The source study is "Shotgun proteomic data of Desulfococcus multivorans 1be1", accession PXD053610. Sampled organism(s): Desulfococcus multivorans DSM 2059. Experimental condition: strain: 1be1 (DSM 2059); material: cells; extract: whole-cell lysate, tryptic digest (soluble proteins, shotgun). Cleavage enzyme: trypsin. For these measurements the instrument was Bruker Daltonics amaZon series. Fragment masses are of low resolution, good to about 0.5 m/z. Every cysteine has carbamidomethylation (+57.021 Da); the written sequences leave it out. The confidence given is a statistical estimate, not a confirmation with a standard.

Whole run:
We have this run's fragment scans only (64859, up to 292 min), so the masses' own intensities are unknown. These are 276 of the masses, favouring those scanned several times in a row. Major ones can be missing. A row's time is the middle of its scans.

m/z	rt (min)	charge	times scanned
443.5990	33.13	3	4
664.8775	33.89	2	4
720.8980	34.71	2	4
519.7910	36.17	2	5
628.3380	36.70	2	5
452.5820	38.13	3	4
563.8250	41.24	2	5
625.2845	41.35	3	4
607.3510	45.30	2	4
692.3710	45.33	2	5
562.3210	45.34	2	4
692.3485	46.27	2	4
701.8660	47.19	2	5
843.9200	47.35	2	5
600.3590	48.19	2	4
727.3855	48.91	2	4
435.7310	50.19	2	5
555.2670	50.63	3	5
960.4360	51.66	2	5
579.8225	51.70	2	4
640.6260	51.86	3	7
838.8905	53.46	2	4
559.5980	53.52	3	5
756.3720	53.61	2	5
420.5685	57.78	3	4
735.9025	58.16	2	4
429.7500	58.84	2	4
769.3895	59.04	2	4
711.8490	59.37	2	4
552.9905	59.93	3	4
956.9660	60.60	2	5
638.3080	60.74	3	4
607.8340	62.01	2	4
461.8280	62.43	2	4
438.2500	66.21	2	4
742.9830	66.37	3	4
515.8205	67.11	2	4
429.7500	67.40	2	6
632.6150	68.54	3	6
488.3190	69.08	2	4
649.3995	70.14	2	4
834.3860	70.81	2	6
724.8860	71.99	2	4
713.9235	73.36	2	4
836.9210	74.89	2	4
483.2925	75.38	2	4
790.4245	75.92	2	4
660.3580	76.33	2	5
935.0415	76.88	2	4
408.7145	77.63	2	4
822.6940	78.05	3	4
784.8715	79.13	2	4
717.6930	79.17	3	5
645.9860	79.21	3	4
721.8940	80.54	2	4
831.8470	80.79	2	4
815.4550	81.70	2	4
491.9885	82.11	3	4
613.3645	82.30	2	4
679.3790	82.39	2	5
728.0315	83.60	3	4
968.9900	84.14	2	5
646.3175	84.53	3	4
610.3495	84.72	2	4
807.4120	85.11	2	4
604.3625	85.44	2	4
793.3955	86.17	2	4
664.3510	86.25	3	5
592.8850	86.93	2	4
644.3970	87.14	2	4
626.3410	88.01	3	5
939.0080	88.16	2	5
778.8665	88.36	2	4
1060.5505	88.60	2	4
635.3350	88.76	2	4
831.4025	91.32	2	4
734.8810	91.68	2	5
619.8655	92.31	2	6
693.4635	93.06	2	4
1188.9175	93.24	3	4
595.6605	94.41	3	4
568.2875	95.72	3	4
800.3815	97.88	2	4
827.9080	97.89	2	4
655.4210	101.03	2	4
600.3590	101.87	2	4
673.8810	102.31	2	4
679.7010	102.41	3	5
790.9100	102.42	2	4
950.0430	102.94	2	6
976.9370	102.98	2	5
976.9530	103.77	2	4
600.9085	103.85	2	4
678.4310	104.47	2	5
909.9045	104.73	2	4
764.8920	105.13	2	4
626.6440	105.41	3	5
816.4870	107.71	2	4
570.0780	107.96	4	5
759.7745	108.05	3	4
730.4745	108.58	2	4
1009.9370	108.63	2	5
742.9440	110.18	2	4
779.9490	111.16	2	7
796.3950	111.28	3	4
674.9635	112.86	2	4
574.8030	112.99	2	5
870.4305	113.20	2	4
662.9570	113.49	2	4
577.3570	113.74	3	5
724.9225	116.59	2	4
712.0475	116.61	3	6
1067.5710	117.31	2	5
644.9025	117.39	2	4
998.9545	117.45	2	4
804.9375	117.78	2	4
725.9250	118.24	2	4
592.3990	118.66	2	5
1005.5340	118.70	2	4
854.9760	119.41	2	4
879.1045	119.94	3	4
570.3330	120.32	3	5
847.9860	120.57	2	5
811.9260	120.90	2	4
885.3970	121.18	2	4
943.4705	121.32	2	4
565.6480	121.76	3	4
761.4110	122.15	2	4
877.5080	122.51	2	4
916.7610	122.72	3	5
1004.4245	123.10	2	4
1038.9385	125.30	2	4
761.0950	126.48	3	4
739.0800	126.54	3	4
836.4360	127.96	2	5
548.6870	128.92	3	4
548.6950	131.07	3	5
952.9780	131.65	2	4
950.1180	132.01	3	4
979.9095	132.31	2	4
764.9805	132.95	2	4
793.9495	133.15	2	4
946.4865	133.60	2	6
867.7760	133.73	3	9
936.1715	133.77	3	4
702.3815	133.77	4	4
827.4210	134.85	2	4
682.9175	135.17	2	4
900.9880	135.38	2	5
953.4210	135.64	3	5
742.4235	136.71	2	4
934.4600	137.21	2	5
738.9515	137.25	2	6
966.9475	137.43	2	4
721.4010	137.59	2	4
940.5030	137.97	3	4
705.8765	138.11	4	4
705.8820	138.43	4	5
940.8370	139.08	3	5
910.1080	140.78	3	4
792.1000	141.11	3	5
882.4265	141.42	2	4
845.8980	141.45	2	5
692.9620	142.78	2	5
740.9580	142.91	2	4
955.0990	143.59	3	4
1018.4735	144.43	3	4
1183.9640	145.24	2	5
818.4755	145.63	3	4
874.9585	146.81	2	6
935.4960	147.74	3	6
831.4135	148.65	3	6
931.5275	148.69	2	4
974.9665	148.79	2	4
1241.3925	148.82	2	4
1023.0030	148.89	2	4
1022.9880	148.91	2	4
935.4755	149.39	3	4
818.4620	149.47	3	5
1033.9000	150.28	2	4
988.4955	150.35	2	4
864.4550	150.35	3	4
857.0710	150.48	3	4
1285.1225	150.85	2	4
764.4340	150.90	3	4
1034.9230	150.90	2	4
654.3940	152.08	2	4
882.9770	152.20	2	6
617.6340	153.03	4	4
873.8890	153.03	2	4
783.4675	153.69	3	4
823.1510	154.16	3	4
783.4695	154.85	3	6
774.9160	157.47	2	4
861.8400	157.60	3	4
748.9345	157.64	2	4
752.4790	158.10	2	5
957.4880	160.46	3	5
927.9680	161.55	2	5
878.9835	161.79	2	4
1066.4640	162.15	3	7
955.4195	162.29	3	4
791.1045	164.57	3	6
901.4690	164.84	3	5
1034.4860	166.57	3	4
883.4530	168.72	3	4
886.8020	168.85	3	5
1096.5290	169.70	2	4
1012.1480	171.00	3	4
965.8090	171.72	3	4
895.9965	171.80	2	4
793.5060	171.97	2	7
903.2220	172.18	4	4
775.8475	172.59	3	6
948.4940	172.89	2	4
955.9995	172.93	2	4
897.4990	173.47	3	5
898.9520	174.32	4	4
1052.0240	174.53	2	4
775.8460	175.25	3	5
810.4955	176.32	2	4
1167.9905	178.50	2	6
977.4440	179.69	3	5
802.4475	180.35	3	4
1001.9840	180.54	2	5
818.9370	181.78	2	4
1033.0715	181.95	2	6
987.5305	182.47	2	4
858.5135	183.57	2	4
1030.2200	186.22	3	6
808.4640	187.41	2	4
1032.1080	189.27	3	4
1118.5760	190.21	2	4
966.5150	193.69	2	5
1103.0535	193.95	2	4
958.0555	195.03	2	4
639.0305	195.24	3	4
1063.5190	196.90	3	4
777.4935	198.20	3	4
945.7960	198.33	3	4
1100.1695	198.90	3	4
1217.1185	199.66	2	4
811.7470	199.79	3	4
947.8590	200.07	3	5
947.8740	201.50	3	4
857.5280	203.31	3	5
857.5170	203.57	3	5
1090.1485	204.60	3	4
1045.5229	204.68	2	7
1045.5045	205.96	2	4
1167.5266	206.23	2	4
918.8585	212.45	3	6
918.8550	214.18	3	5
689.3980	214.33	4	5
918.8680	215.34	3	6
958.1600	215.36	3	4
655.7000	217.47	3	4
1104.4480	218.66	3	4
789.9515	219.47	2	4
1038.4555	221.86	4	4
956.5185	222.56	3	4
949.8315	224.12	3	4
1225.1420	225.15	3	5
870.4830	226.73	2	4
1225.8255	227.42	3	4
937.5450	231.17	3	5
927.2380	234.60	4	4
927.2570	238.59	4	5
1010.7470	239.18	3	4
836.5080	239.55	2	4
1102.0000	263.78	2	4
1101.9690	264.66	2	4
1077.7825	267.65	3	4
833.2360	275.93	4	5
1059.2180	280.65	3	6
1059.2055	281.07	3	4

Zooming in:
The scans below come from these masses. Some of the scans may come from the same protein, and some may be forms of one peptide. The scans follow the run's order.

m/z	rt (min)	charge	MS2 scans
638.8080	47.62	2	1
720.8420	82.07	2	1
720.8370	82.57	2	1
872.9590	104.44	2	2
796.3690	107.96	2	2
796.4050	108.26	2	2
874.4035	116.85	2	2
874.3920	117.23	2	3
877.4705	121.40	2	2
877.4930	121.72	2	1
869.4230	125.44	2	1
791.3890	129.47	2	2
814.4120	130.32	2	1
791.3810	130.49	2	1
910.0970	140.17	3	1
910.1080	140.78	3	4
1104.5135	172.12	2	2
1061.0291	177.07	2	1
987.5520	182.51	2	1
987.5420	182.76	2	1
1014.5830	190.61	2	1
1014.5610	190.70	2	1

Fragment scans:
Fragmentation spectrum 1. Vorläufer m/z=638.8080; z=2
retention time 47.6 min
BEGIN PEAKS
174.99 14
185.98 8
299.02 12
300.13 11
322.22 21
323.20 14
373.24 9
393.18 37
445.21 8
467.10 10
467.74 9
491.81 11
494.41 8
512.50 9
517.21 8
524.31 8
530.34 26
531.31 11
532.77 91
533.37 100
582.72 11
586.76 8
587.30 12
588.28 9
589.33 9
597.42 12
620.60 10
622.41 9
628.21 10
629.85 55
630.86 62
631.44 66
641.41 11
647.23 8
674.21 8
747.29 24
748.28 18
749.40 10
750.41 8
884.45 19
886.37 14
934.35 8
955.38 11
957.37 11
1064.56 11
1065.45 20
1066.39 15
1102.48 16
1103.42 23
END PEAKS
Peptide: IVMGECGHAFR (prob. 0.99)
Source protein: 4Fe-4S ferredoxin-type domain-containing protein (dsmv_0154, S7V1P8)
Peaks accounted for:
532.77 y9++
629.85 prec-H2O++
393.18 y3+
530.34 y4+ or b5+
747.29 y6+ or b7+
322.22 y2+
884.45 b8+
1102.48 b10+
174.99 y1+
587.30 y5+
955.38 b9+
1064.56 y9+
467.10 y8++
373.24 a4+

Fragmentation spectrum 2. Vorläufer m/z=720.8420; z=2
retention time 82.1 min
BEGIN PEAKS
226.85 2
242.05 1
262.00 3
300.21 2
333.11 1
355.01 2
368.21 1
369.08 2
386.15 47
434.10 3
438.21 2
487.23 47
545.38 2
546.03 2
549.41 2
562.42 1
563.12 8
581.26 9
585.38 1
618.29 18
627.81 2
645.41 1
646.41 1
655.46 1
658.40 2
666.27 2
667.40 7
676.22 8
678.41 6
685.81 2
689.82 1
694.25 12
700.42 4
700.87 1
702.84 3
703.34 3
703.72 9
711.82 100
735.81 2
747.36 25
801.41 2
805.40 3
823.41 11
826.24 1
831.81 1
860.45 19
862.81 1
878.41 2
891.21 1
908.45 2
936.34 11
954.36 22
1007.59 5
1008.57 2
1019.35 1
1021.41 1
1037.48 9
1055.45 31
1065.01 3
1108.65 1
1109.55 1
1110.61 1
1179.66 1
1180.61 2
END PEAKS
Peptide: TCATFIEMTPNR (prob. 0.99)
Source protein: 4Fe-4S ferredoxin-type domain-containing protein (dsmv_0154, S7V1P8)
Peaks accounted for:
711.82 prec-H2O++
487.23 y4+
386.15 y3+
1055.45 b9+
747.36 y6+
954.36 b8+
860.45 y7+
618.29 y5+
694.25 b6+
936.34 b8-H2O+
823.41 b7+
581.26 b5+
1037.48 b9-H2O+
676.22 b6-H2O+
563.12 b5-H2O+
1007.59 y8+
805.40 b7-H2O+
434.10 b4+
262.00 b2+
1008.57 y8+ isotope
666.27 a6+

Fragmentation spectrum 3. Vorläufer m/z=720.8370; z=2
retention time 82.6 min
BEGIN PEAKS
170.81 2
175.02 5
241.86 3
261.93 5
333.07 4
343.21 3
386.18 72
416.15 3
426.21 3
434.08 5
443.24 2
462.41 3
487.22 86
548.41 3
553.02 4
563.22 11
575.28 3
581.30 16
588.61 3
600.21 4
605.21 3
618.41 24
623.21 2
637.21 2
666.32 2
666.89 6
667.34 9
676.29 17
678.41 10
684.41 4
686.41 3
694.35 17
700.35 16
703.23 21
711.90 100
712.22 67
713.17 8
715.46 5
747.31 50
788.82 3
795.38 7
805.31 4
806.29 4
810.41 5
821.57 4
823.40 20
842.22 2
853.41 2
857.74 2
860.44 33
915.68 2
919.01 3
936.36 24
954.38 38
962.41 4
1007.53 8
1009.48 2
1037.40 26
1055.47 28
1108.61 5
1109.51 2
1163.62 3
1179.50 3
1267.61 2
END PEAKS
Same precursor as scan 2 and at about the same time. Recurring here: that scan's b8+, b9+, y3+, y4+, y5+, y6+, y7+ and y8+.
Peptide: TCATFIEMTPNR (prob. 0.99)
Source protein: 4Fe-4S ferredoxin-type domain-containing protein (dsmv_0154, S7V1P8)
Peaks accounted for:
711.90 prec-H2O++
487.22 y4+
386.18 y3+
747.31 y6+
954.38 b8+
860.44 y7+
1055.47 b9+
1037.40 b9-H2O+
618.41 y5+
936.36 b8-H2O+
823.40 b7+
676.29 b6-H2O+
694.35 b6+
581.30 b5+
563.22 b5-H2O+
1007.53 y8+
795.38 a7+
1108.61 y9+
175.02 y1+
434.08 b4+
805.31 b7-H2O+
333.07 b3+
416.15 b4-H2O+
1109.51 y9+ isotope
666.32 a6+

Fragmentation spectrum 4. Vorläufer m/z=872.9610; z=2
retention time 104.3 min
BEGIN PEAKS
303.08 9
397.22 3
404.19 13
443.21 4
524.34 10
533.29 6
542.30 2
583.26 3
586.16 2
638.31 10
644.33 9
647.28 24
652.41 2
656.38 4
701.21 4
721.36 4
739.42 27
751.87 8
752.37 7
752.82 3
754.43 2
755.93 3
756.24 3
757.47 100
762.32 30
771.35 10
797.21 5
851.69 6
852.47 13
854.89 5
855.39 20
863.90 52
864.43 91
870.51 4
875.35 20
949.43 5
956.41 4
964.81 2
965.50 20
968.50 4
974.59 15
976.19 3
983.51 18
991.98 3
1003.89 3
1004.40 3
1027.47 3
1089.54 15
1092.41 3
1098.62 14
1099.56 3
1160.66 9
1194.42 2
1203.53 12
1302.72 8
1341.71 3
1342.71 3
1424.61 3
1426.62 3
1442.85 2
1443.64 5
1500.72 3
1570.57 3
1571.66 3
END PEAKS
Peptide: IETVVNDVIDNETGAR (prob. 0.99)
Source protein: 4Fe-4S ferredoxin-type domain-containing protein (dsmv_0154, S7V1P8)
Peaks accounted for:
863.90 prec-H2O++
762.32 y7+
647.28 y6+
875.35 y8+
965.50 b9-H2O+
983.51 b9+
1089.54 y10+
974.59 y9+
1098.62 b10+
404.19 y4+
852.47 b8-H2O+
1203.53 y11+
524.34 b5-H2O+
638.31 b6-H2O+
771.35 b7+
303.08 y3+
1302.72 y12+
751.87 y14++
533.29 y5+
656.38 b6+
443.21 b4+
870.51 b8+
956.41 y9-H2O+
1424.61 b13-H2O+
1341.71 b12+
1342.71 b12+ isotope
1099.56 b10+ isotope
754.43 b7-NH3+
542.30 b5+

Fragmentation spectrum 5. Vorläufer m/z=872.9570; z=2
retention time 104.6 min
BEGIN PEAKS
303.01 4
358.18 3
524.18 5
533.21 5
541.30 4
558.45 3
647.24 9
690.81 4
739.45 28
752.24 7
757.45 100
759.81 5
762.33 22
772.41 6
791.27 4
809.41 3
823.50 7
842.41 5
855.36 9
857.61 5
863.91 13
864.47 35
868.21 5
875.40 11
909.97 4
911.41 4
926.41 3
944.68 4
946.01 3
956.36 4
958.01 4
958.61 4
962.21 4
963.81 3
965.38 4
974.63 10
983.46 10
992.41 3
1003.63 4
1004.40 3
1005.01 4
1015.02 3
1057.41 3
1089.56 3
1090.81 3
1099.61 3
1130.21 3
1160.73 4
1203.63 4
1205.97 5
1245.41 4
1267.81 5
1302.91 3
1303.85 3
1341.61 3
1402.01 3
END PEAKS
Same precursor as scan 4 and at about the same time. Shared peaks include scan 4's y3+, y5+, y6+, y7+, y8+, y9+, y10+ and y11+.
Peptide: IETVVNDVIDNETGAR (prob. 0.99)
Source protein: 4Fe-4S ferredoxin-type domain-containing protein (dsmv_0154, S7V1P8)
Peaks accounted for:
762.33 y7+
863.91 prec-H2O++
875.40 y8+
983.46 b9+
974.63 y9+
647.24 y6+
524.18 b5-H2O+
842.41 a8+
533.21 y5+
1203.63 y11+
956.36 y9-H2O+
303.01 y3+
1089.56 y10+
1341.61 b12+

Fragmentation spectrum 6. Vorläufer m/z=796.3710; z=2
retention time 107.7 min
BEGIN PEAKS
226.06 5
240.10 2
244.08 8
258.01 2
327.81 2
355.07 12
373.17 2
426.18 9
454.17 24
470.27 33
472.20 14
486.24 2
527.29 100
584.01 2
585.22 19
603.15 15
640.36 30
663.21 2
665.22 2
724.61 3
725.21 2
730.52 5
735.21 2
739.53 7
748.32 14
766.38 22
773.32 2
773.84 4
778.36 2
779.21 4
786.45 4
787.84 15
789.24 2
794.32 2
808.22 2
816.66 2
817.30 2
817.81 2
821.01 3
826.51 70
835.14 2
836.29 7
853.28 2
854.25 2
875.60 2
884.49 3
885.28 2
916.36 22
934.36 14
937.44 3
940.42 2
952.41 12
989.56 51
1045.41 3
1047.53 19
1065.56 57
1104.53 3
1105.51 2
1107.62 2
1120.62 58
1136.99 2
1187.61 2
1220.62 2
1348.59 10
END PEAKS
Peptide: EGADVMYSVIGPEPK (prob. 0.99)
Source protein: 4Fe-4S ferredoxin-type domain-containing protein (dsmv_0154, S7V1P8)
Peaks accounted for:
527.29 y5+
826.51 y8+
1120.62 y10+
1065.56 b10+
989.56 y9+
470.27 y4+
640.36 y6+
454.17 b5-H2O+
766.38 b7+
585.22 b6-H2O+
1047.53 b10-H2O+
603.15 b6+
748.32 b7-H2O+
934.36 b9-H2O+
472.20 b5+
952.41 b9+
355.07 b4-H2O+
1348.59 b13+
244.08 y2+
739.53 y7+
836.29 b8-NH3+
226.06 y2-H2O+
1104.53 b11-H2O+
258.01 b3+
853.28 b8+
240.10 b3-H2O+

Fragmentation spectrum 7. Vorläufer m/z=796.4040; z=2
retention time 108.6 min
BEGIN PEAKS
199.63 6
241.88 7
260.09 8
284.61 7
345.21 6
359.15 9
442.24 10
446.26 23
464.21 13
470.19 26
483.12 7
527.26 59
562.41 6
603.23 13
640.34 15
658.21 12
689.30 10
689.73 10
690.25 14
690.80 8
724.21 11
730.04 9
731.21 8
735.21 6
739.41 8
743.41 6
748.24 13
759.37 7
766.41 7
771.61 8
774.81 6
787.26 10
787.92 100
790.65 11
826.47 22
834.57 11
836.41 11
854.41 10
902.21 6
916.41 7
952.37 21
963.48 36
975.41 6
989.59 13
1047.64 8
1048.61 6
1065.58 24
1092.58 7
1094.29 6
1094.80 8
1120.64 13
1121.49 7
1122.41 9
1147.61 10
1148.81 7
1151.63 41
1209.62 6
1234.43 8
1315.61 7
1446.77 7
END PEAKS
Same precursor as scan 6. The peaks in common include scan 6's b10+, y4+, y5+, y6+, y7+, y8+, y9+ and y10+.
Peptide: EGADVMYSVIGPEPK (prob. 0.99)
Source protein: 4Fe-4S ferredoxin-type domain-containing protein (dsmv_0154, S7V1P8)
Peaks accounted for:
527.26 y5+
470.19 y4+
1065.58 b10+
826.47 y8+
952.37 b9+
640.34 y6+
603.23 b6+
1120.64 y10+
748.24 b7-H2O+
989.59 y9+
787.26 prec-H2O++
1122.41 b11+
739.41 y7+
766.41 b7+
1121.49 y10+ isotope
345.21 a4+

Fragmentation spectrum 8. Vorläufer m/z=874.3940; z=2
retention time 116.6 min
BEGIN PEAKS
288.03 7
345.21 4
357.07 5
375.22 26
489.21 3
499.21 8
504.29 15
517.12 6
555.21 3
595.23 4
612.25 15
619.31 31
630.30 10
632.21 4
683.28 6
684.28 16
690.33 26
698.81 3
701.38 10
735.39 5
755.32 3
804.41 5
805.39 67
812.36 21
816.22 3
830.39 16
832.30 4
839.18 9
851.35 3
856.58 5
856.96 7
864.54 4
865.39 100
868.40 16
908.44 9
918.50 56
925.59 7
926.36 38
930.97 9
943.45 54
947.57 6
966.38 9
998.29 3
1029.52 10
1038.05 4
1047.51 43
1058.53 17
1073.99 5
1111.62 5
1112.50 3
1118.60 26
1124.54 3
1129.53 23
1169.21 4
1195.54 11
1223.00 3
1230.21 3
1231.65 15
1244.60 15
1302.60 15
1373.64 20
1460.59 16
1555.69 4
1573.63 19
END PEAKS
Peptide: EMNAALAELDADESIR (prob. 0.99)
Source protein: Enoyl-CoA hydratase domain-containing protein 3, mitochondrial (dsmv_3133, S7UMY0)
Peaks accounted for:
865.39 prec-H2O++
805.39 y7+
918.50 y8+
943.45 b9+
1047.51 y9+
926.36 b9-NH3+
619.31 y5+
1118.60 y10+
375.22 y3+ or b3+
690.33 y6+
1129.53 b11+
812.36 b8-H2O+
1373.64 b13+ or y13+
1573.63 b15+
1058.53 b10+
1460.59 b14+
684.28 b7-NH3+
830.39 b8+
1231.65 y11+
612.25 b6-H2O+
1244.60 b12+
504.29 y4+
1302.60 y12+
1029.52 y9-H2O+
701.38 b7+
630.30 b6+
499.21 b5-H2O+
925.59 b9-H2O+
683.28 b7-H2O+
517.12 b5+
357.07 b3-H2O+
735.39 y14-H2O++
1111.62 b11-H2O+
1555.69 b15-H2O+
489.21 a5+

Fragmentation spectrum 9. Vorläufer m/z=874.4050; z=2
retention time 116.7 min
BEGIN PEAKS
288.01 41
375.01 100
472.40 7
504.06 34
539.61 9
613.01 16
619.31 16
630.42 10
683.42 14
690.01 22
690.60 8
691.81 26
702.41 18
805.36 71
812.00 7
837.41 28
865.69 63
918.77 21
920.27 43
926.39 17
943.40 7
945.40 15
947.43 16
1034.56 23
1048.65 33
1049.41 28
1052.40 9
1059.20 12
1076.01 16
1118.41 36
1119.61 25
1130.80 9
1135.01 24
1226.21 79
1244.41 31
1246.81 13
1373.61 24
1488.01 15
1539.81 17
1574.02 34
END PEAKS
The same precursor as scan 8 and at about the same time. Shared peaks include scan 8's b6+, b9+, b12+, y4+, y5+, y6+, y7+ and y10+.
Peptide: EMNAALAELDADESIR (prob. 0.99)
Source protein: Enoyl-CoA hydratase domain-containing protein 3, mitochondrial (dsmv_3133, S7UMY0)
Peaks accounted for:
375.01 b3+ or y3+
805.36 y7+
865.69 prec-H2O++
288.01 y2+
1118.41 y10+
504.06 y4+
1244.41 b12+
1373.61 y13+
690.01 y6+
926.39 b9-NH3+
619.31 y5+
613.01 b6-NH3+
630.42 b6+
472.40 b9++
812.00 b8-H2O+
943.40 b9+

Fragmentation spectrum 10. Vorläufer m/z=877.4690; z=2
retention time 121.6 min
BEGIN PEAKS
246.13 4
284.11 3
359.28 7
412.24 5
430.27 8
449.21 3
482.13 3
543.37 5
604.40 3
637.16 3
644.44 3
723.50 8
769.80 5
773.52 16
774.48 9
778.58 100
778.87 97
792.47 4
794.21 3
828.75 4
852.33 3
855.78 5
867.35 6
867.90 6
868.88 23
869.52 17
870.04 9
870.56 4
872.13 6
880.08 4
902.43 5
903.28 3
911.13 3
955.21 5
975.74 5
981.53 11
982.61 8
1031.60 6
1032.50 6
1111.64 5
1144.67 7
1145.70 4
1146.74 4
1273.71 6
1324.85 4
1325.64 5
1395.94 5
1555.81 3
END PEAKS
Peptide: VVPADKLEEETLALAR (prob. 0.99)
Source protein: Enoyl-CoA hydratase domain-containing protein 3, mitochondrial (dsmv_3133, S7UMY0)
Peaks accounted for:
778.58 y14++
773.52 y7+
981.53 b9+
774.48 y7+ isotope
723.50 b7+
430.27 y4+
982.61 b9+ isotope
1144.67 y10+
359.28 y3+
1031.60 y9+
902.43 y8+
412.24 y4-H2O+
543.37 y5+
1324.85 b12+
1145.70 y10+ isotope
246.13 y2+
644.44 y6+
903.28 y8+ isotope
1555.81 y14+

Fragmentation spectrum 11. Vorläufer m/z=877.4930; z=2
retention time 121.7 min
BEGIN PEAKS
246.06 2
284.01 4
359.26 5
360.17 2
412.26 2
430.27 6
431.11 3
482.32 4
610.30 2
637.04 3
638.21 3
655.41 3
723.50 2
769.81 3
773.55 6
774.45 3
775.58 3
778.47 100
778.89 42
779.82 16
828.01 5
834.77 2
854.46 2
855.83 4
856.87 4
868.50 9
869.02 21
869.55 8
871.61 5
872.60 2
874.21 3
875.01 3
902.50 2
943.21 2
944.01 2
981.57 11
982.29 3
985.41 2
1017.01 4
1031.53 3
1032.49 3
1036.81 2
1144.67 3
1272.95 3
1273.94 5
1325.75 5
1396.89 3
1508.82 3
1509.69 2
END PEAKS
The same precursor as scan 10 and at about the same time. Recurring here: that scan's y2+, y3+, y4+, y7+, y8+, y9+, y10+ and y14++.
Peptide: VVPADKLEEETLALAR (prob. 0.99)
Source protein: Enoyl-CoA hydratase domain-containing protein 3, mitochondrial (dsmv_3133, S7UMY0)
Peaks accounted for:
778.47 y14++
981.57 b9+
868.50 prec-H2O++
430.27 y4+
773.55 y7+
828.01 y15++
359.26 y3+
482.32 b5+
1144.67 y10+
1031.53 y9+
774.45 y7+ isotope
637.04 y11++
1508.82 b14+
1032.49 y9+ isotope
412.26 y4-H2O+
1509.69 b14+ isotope
246.06 y2+
902.50 y8+
723.50 b7+
610.30 b6+

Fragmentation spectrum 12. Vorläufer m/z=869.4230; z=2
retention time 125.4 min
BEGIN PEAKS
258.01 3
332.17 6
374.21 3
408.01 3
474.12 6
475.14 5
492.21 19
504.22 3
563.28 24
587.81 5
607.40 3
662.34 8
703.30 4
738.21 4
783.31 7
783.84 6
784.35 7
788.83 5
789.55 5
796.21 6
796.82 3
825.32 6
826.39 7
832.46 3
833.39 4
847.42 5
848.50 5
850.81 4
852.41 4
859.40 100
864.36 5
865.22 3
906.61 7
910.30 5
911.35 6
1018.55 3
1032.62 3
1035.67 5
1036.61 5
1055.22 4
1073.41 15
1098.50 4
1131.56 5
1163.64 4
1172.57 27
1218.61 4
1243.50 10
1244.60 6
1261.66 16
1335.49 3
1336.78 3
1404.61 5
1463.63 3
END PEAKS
Peptide: TATEYHEWISLMEK (prob. 0.90)
Source protein: Enoyl-CoA hydratase domain-containing protein 3, mitochondrial (dsmv_3133, S7UMY0)
Peaks accounted for:
1172.57 y9+
906.61 y7+
1131.56 b9+
1035.67 y8+
703.30 b6+
1218.61 b10+
607.40 y5+
832.46 b7+

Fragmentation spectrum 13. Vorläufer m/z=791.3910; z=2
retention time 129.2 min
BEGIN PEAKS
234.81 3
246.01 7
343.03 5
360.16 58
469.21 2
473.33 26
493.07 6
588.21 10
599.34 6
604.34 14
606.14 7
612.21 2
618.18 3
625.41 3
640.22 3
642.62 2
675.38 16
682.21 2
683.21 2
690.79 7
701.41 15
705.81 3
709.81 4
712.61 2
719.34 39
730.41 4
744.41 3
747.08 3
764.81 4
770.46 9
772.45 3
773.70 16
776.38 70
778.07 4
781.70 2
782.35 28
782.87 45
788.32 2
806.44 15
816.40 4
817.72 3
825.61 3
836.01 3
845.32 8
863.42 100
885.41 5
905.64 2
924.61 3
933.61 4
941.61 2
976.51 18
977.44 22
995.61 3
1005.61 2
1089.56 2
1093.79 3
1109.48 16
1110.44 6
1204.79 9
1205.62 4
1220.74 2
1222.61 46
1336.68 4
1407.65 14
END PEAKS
Peptide: TMEMLLSGDMINAR (prob. 0.99)
Source protein: Enoyl-CoA hydratase domain-containing protein 3, mitochondrial (dsmv_3133, S7UMY0)
Peaks accounted for:
863.42 y8+
776.38 y7+
360.16 y3+
1222.61 b11+
782.87 prec-H2O++
719.34 y6+ or b6+
473.33 y4+
976.51 y9+
675.38 y12++
1109.48 b10+
806.44 b7+
701.41 b6-H2O+ or y6-H2O+
1407.65 b13+
604.34 y5+
588.21 b5-H2O+
845.32 b8-H2O+ or y8-H2O+
606.14 b5+
493.07 b4+
1110.44 b10+ isotope
1336.68 b12+
788.32 b7-H2O+
1089.56 y10+
1220.74 y11+

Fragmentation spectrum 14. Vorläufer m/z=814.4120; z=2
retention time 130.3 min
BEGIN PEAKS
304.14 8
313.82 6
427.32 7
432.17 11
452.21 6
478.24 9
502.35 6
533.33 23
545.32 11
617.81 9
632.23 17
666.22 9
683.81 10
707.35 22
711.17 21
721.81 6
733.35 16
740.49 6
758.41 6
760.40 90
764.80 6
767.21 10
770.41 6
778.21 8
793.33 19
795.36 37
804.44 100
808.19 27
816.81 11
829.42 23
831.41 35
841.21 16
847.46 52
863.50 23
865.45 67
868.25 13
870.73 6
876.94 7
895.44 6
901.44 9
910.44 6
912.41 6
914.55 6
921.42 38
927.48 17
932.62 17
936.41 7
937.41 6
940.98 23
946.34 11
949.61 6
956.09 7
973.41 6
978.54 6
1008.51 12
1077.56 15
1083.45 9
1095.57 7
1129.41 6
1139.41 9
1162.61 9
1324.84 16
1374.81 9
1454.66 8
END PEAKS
Peptide: FDIIMSGMTVTQER (prob. 0.99)
Source protein: ABC-type transporter, periplasmic subunit family 3 (dsmv_3071, S7TJE7)
Peaks accounted for:
921.42 y8+
533.33 y4+
707.35 b6+
632.23 y5+
733.35 y6+
1077.56 b10-H2O+
1008.51 y9+
432.17 y3+
683.81 y12++
617.81 y11-H2O++
1139.41 y10+
304.14 y2+
1095.57 b10+
978.54 b9-H2O+
895.44 b8+
452.21 y8-H2O++

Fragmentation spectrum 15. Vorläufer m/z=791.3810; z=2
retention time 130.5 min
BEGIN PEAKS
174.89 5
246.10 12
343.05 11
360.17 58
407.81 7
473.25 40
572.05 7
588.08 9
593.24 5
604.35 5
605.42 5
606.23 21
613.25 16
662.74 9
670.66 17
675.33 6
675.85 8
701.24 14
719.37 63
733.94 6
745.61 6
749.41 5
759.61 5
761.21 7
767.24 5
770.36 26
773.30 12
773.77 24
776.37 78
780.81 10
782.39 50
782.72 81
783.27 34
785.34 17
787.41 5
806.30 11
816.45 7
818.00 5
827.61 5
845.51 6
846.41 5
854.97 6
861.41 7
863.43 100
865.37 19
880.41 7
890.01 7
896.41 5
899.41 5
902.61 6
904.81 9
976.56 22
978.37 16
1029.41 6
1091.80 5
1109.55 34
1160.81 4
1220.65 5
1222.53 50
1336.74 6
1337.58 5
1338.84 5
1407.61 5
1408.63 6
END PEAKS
Same precursor as scan 13. Recurring here: that scan's y3+, y4+, y5+, y7+, y8+, y9+, y11+ and y12++.
Peptide: TMEMLLSGDMINAR (prob. 0.99)
Source protein: Enoyl-CoA hydratase domain-containing protein 3, mitochondrial (dsmv_3133, S7UMY0)
Peaks accounted for:
863.43 y8+
782.72 prec-H2O++
776.37 y7+
719.37 y6+ or b6+
360.17 y3+
1222.53 b11+
473.25 y4+
1109.55 b10+
976.56 y9+
606.23 b5+
978.37 b9+
701.24 b6-H2O+ or y6-H2O+
246.10 y2+
806.30 b7+
675.33 y12++
604.35 y5+
1407.61 b13+
1220.65 y11+

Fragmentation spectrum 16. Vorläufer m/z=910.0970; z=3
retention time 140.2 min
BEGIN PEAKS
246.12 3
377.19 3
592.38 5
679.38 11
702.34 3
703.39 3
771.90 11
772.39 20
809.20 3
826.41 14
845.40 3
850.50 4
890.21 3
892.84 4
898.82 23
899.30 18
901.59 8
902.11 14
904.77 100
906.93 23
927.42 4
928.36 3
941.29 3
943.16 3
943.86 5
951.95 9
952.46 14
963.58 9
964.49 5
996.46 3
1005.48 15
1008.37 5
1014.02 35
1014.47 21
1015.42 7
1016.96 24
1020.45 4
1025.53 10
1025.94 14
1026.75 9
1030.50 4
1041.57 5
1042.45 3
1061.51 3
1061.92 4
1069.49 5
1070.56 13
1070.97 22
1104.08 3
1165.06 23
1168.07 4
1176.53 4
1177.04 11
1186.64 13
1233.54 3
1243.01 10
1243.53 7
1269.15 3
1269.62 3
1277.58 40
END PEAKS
Peptide: DGDIGMITLNRPEQFNTFSSQMAR (prob. 0.99)
Source protein: Enoyl-CoA hydratase domain-containing protein 3, mitochondrial (dsmv_3133, S7UMY0)
Peaks accounted for:
1277.58 b23++
1014.02 y17++
1016.96 b18-H2O++ or b18-NH3++
1165.06 y20++
906.93 y15++
1070.97 y18++
1005.48 y17-NH3++ or y17-H2O++
1025.94 b18++
826.41 y7+
1186.64 b11+
1177.04 b21++
771.90 y13++
679.38 y6+
951.95 b17++
963.58 y16++
901.59 b16++
592.38 y5+
1041.57 y9+
1030.50 b10+
927.42 y8+
1042.45 y9+ isotope
702.34 b7+
377.19 y3+
246.12 y2+
928.36 y8+ isotope

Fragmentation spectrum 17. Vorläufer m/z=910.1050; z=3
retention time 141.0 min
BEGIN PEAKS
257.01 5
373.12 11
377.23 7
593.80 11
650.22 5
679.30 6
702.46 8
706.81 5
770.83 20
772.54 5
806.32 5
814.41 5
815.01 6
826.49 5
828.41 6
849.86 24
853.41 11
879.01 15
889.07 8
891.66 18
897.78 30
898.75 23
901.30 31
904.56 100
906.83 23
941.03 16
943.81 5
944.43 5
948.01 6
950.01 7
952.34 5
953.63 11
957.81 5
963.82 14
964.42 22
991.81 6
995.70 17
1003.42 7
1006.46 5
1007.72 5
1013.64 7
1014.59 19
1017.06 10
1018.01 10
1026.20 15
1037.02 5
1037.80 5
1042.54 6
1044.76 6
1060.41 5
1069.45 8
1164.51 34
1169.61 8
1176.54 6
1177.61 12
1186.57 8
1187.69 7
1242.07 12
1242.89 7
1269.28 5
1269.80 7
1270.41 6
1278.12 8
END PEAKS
Same precursor as scan 16. The peaks in common include scan 16's b7+, b11+, b16++, y3+, y6+, y7+, y15++ and y16++.
Peptide: DGDIGMITLNRPEQFNTFSSQMAR (prob. 0.99)
Source protein: Enoyl-CoA hydratase domain-containing protein 3, mitochondrial (dsmv_3133, S7UMY0)
Peaks accounted for:
1164.51 y20++
901.30 b16++
849.86 y14++
906.83 y15++
770.83 b14++
963.82 y16++
1242.07 b22++
593.80 b11++
373.12 a4+
702.46 b7+
1186.57 b11+
1169.61 b11-NH3+
377.23 y3+
1187.69 b11+ isotope
1176.54 b21++
679.30 y6+
706.81 b13++
826.49 y7+

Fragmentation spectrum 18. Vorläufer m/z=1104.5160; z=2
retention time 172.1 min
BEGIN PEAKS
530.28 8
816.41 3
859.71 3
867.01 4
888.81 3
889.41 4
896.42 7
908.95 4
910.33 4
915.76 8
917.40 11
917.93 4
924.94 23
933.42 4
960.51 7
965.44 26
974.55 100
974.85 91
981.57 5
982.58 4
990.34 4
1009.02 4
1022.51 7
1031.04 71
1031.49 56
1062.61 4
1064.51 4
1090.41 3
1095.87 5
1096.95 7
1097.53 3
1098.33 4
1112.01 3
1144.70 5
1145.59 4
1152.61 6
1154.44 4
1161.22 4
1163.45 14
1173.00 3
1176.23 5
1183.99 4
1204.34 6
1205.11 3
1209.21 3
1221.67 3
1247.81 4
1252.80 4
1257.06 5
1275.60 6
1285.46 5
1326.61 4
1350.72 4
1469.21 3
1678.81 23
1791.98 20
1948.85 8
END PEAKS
Peptide: VEGEEYLIMREDDVLGVIE (prob. 0.99)
Source protein: Co-chaperonin GroES (groES, S7V492)
Peaks accounted for:
974.55 b17++
1031.04 b18++
965.44 b17-H2O++
1678.81 b14+
924.94 b16++
1791.98 b15+
530.28 y5+
915.76 b8-H2O+ or b16-H2O++
1275.60 y11+
1144.70 y10+
933.42 b8+
1145.59 y10+ isotope
1064.51 b9+
859.71 y8+

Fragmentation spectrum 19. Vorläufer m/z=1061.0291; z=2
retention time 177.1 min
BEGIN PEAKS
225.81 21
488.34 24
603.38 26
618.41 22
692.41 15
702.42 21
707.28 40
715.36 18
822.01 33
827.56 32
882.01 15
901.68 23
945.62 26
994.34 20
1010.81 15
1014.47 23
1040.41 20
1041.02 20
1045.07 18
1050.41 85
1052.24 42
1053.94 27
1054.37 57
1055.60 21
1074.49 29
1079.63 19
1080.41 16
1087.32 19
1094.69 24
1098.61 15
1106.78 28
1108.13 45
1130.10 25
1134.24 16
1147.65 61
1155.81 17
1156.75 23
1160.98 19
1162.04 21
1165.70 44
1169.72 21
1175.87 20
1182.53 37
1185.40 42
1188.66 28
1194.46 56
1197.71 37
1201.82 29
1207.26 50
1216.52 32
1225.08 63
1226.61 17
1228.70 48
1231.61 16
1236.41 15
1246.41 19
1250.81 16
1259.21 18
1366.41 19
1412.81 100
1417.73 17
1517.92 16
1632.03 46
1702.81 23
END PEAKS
Peptide: no peptide assigned

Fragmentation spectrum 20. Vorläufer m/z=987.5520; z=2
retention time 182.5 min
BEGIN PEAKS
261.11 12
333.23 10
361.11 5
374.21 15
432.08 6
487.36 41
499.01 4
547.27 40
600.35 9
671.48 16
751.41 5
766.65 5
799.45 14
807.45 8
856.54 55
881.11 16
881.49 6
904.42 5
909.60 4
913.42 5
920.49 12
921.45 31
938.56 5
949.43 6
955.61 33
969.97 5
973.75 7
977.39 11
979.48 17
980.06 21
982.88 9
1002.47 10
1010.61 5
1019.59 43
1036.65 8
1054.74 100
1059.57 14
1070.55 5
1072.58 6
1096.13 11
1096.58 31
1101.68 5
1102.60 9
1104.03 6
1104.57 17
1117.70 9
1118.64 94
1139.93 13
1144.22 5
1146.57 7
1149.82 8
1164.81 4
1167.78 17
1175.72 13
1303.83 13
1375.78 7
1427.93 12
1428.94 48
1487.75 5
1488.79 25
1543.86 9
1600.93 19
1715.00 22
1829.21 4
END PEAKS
Peptide: VNFADPYIVVGQAILLNK (prob. 0.99)
Source protein: ABC-type transporter, periplasmic subunit family 3 (dsmv_3071, S7TJE7)
Peaks accounted for:
1054.74 y10+
1118.64 b10+
856.54 y8+
1019.59 b9+
487.36 y4+
547.27 b5+
955.61 y9+
1600.93 b15+
1167.78 y11+
881.11 y16++
671.48 y6+
374.21 y3+
799.45 y7+
1175.72 b11+
1303.83 b12+
261.11 y2+
920.49 b8+
1427.93 y13+
333.23 a3+
1002.47 b9-NH3+
600.35 y5+
1036.65 y10-H2O+
807.45 b7+
1149.82 y11-H2O+
1487.75 b14+
361.11 b3+
938.56 y9-NH3+
1101.68 b10-NH3+

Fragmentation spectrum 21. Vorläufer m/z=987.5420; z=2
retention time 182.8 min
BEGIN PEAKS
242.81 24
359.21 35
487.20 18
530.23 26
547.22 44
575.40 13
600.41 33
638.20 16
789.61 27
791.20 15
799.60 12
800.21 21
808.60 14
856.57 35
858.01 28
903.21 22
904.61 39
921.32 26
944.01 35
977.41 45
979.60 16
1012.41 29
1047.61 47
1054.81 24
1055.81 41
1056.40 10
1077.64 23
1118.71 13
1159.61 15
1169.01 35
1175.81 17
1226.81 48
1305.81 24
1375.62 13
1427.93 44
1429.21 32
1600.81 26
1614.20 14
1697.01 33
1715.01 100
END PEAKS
Same precursor as scan 20 and at about the same time. Shared peaks include scan 20's b11+, b15+, y4+, y5+, y7+, y8+, y10+ and y13+.
Peptide: VNFADPYIVVGQAILLNK (prob. 0.90)
Source protein: ABC-type transporter, periplasmic subunit family 3 (dsmv_3071, S7TJE7)
Peaks accounted for:
1427.93 y13+
547.22 b5+
856.57 y8+
600.41 y5+
530.23 b5-NH3+
1600.81 b15+
1054.81 y10+
487.20 y4+
1175.81 b11+
1118.71 b10+
799.60 y7+

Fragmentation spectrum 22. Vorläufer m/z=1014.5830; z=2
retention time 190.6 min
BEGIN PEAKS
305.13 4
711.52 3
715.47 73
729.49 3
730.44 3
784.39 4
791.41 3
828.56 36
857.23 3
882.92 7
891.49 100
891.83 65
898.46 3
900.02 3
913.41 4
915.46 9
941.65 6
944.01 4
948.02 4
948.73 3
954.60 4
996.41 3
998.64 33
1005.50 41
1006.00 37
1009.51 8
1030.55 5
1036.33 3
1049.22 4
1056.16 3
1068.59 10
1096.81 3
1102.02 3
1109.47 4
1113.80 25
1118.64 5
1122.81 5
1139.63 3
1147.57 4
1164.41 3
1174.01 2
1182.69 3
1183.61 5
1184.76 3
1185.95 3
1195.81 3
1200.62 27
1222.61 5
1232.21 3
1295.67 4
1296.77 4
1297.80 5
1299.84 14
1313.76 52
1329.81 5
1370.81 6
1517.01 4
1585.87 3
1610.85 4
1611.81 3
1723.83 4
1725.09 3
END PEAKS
Peptide: FVPVNTAWDGIIPSLITGK (prob. 0.99)
Source protein: ABC-type transporter, periplasmic subunit family 3 (dsmv_3071, S7TJE7)
Peaks accounted for:
891.49 y17++
715.47 y7+
1313.76 b12+
1005.50 prec-H2O++
828.56 y8+
998.64 y10+
1200.62 b11+
1113.80 y11+
1299.84 y12+
915.46 b8+
941.65 y9+
1370.81 y13+
1030.55 b9+
1183.61 b11-NH3+
1610.85 b15+
1295.67 b12-H2O+
305.13 y3+
729.49 b7+
898.46 b8-NH3+
1585.87 y15+
711.52 b7-H2O+
1611.81 b15+ isotope
1184.76 b11-NH3+ isotope
1182.69 b11-H2O+

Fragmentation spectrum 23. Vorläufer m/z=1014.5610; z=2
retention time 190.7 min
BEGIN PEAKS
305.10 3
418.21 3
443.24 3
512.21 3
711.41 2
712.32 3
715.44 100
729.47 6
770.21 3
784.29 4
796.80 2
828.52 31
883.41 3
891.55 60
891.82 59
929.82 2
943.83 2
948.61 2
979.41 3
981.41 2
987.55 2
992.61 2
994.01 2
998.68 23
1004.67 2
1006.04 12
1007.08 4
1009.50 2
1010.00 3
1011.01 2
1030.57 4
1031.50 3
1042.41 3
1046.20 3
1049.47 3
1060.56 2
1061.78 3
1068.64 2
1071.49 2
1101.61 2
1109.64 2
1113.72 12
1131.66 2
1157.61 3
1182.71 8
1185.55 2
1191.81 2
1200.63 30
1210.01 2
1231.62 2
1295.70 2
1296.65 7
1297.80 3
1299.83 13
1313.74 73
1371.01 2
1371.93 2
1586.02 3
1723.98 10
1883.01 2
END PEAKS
The same precursor as scan 22 and at about the same time. The peaks in common include that scan's y3+, y7+, y8+, y10+, y11+, y12+, y15+ and y17++.
Peptide: FVPVNTAWDGIIPSLITGK (prob. 0.99)
Source protein: ABC-type transporter, periplasmic subunit family 3 (dsmv_3071, S7TJE7)
Peaks accounted for:
715.44 y7+
1313.74 b12+
891.55 y17++
828.52 y8+
1200.63 b11+
998.68 y10+
1299.83 y12+
1113.72 y11+
1723.98 b16+
1182.71 b11-H2O+
1296.65 b12-NH3+
729.47 b7+
1030.57 b9+
418.21 y4+
443.24 b4+
305.10 y3+
1297.80 b12-NH3+ isotope
712.32 b7-NH3+
1586.02 y15+
1031.50 b9+ isotope
711.41 b7-H2O+
1295.70 b12-H2O+

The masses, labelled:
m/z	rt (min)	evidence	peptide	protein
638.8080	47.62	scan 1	IVMGECGHAFR	4Fe-4S ferredoxin-type domain-containing protein (S7V1P8)
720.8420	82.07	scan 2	TCATFIEMTPNR	4Fe-4S ferredoxin-type domain-containing protein (S7V1P8)
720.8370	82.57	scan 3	TCATFIEMTPNR	4Fe-4S ferredoxin-type domain-containing protein (S7V1P8)
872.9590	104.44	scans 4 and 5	IETVVNDVIDNETGAR	4Fe-4S ferredoxin-type domain-containing protein (S7V1P8)
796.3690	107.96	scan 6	EGADVMYSVIGPEPK	4Fe-4S ferredoxin-type domain-containing protein (S7V1P8)
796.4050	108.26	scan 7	EGADVMYSVIGPEPK	4Fe-4S ferredoxin-type domain-containing protein (S7V1P8)
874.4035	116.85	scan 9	EMNAALAELDADESIR	Enoyl-CoA hydratase domain-containing protein 3, mitochondrial (S7UMY0)
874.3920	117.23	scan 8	EMNAALAELDADESIR	Enoyl-CoA hydratase domain-containing protein 3, mitochondrial (S7UMY0)
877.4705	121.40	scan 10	VVPADKLEEETLALAR	Enoyl-CoA hydratase domain-containing protein 3, mitochondrial (S7UMY0)
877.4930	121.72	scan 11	VVPADKLEEETLALAR	Enoyl-CoA hydratase domain-containing protein 3, mitochondrial (S7UMY0)
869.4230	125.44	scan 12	TATEYHEWISLMEK	Enoyl-CoA hydratase domain-containing protein 3, mitochondrial (S7UMY0)
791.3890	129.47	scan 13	TMEMLLSGDMINAR	Enoyl-CoA hydratase domain-containing protein 3, mitochondrial (S7UMY0)
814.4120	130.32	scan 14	FDIIMSGMTVTQER	ABC-type transporter, periplasmic subunit family 3 (S7TJE7)
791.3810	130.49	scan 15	TMEMLLSGDMINAR	Enoyl-CoA hydratase domain-containing protein 3, mitochondrial (S7UMY0)
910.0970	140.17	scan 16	DGDIGMITLNRPEQFNTFSSQMAR	Enoyl-CoA hydratase domain-containing protein 3, mitochondrial (S7UMY0)
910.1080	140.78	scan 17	DGDIGMITLNRPEQFNTFSSQMAR	Enoyl-CoA hydratase domain-containing protein 3, mitochondrial (S7UMY0)
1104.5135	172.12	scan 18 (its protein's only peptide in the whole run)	VEGEEYLIMREDDVLGVIE	groES (rests on one peptide)
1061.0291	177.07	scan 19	unknown	-
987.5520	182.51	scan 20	VNFADPYIVVGQAILLNK	ABC-type transporter, periplasmic subunit family 3 (S7TJE7)
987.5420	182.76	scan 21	VNFADPYIVVGQAILLNK	ABC-type transporter, periplasmic subunit family 3 (S7TJE7)
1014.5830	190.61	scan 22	FVPVNTAWDGIIPSLITGK	ABC-type transporter, periplasmic subunit family 3 (S7TJE7)
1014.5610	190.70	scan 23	FVPVNTAWDGIIPSLITGK	ABC-type transporter, periplasmic subunit family 3 (S7TJE7)

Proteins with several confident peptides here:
- Scans 1, 2, 3, 4, 5, 6 and 7: 4 peptides of 4Fe-4S ferredoxin-type domain-containing protein (dsmv_0154, S7V1P8). These scans cover residues 30-45, 194-208, 270-280 and 350-361 of its 445 residues.
- Scans 8, 9, 10, 11, 12, 13, 15, 16 and 17: 5 peptides of Enoyl-CoA hydratase domain-containing protein 3, mitochondrial (dsmv_3133, S7UMY0). These scans cover residues 11-50, 74-87, 156-169 and 180-195 of its 258 residues.
- Scans 14, 20, 21, 22 and 23: 3 peptides of ABC-type transporter, periplasmic subunit family 3 (dsmv_3071, S7TJE7). These scans cover residues 84-116 and 120-137 of its 275 residues.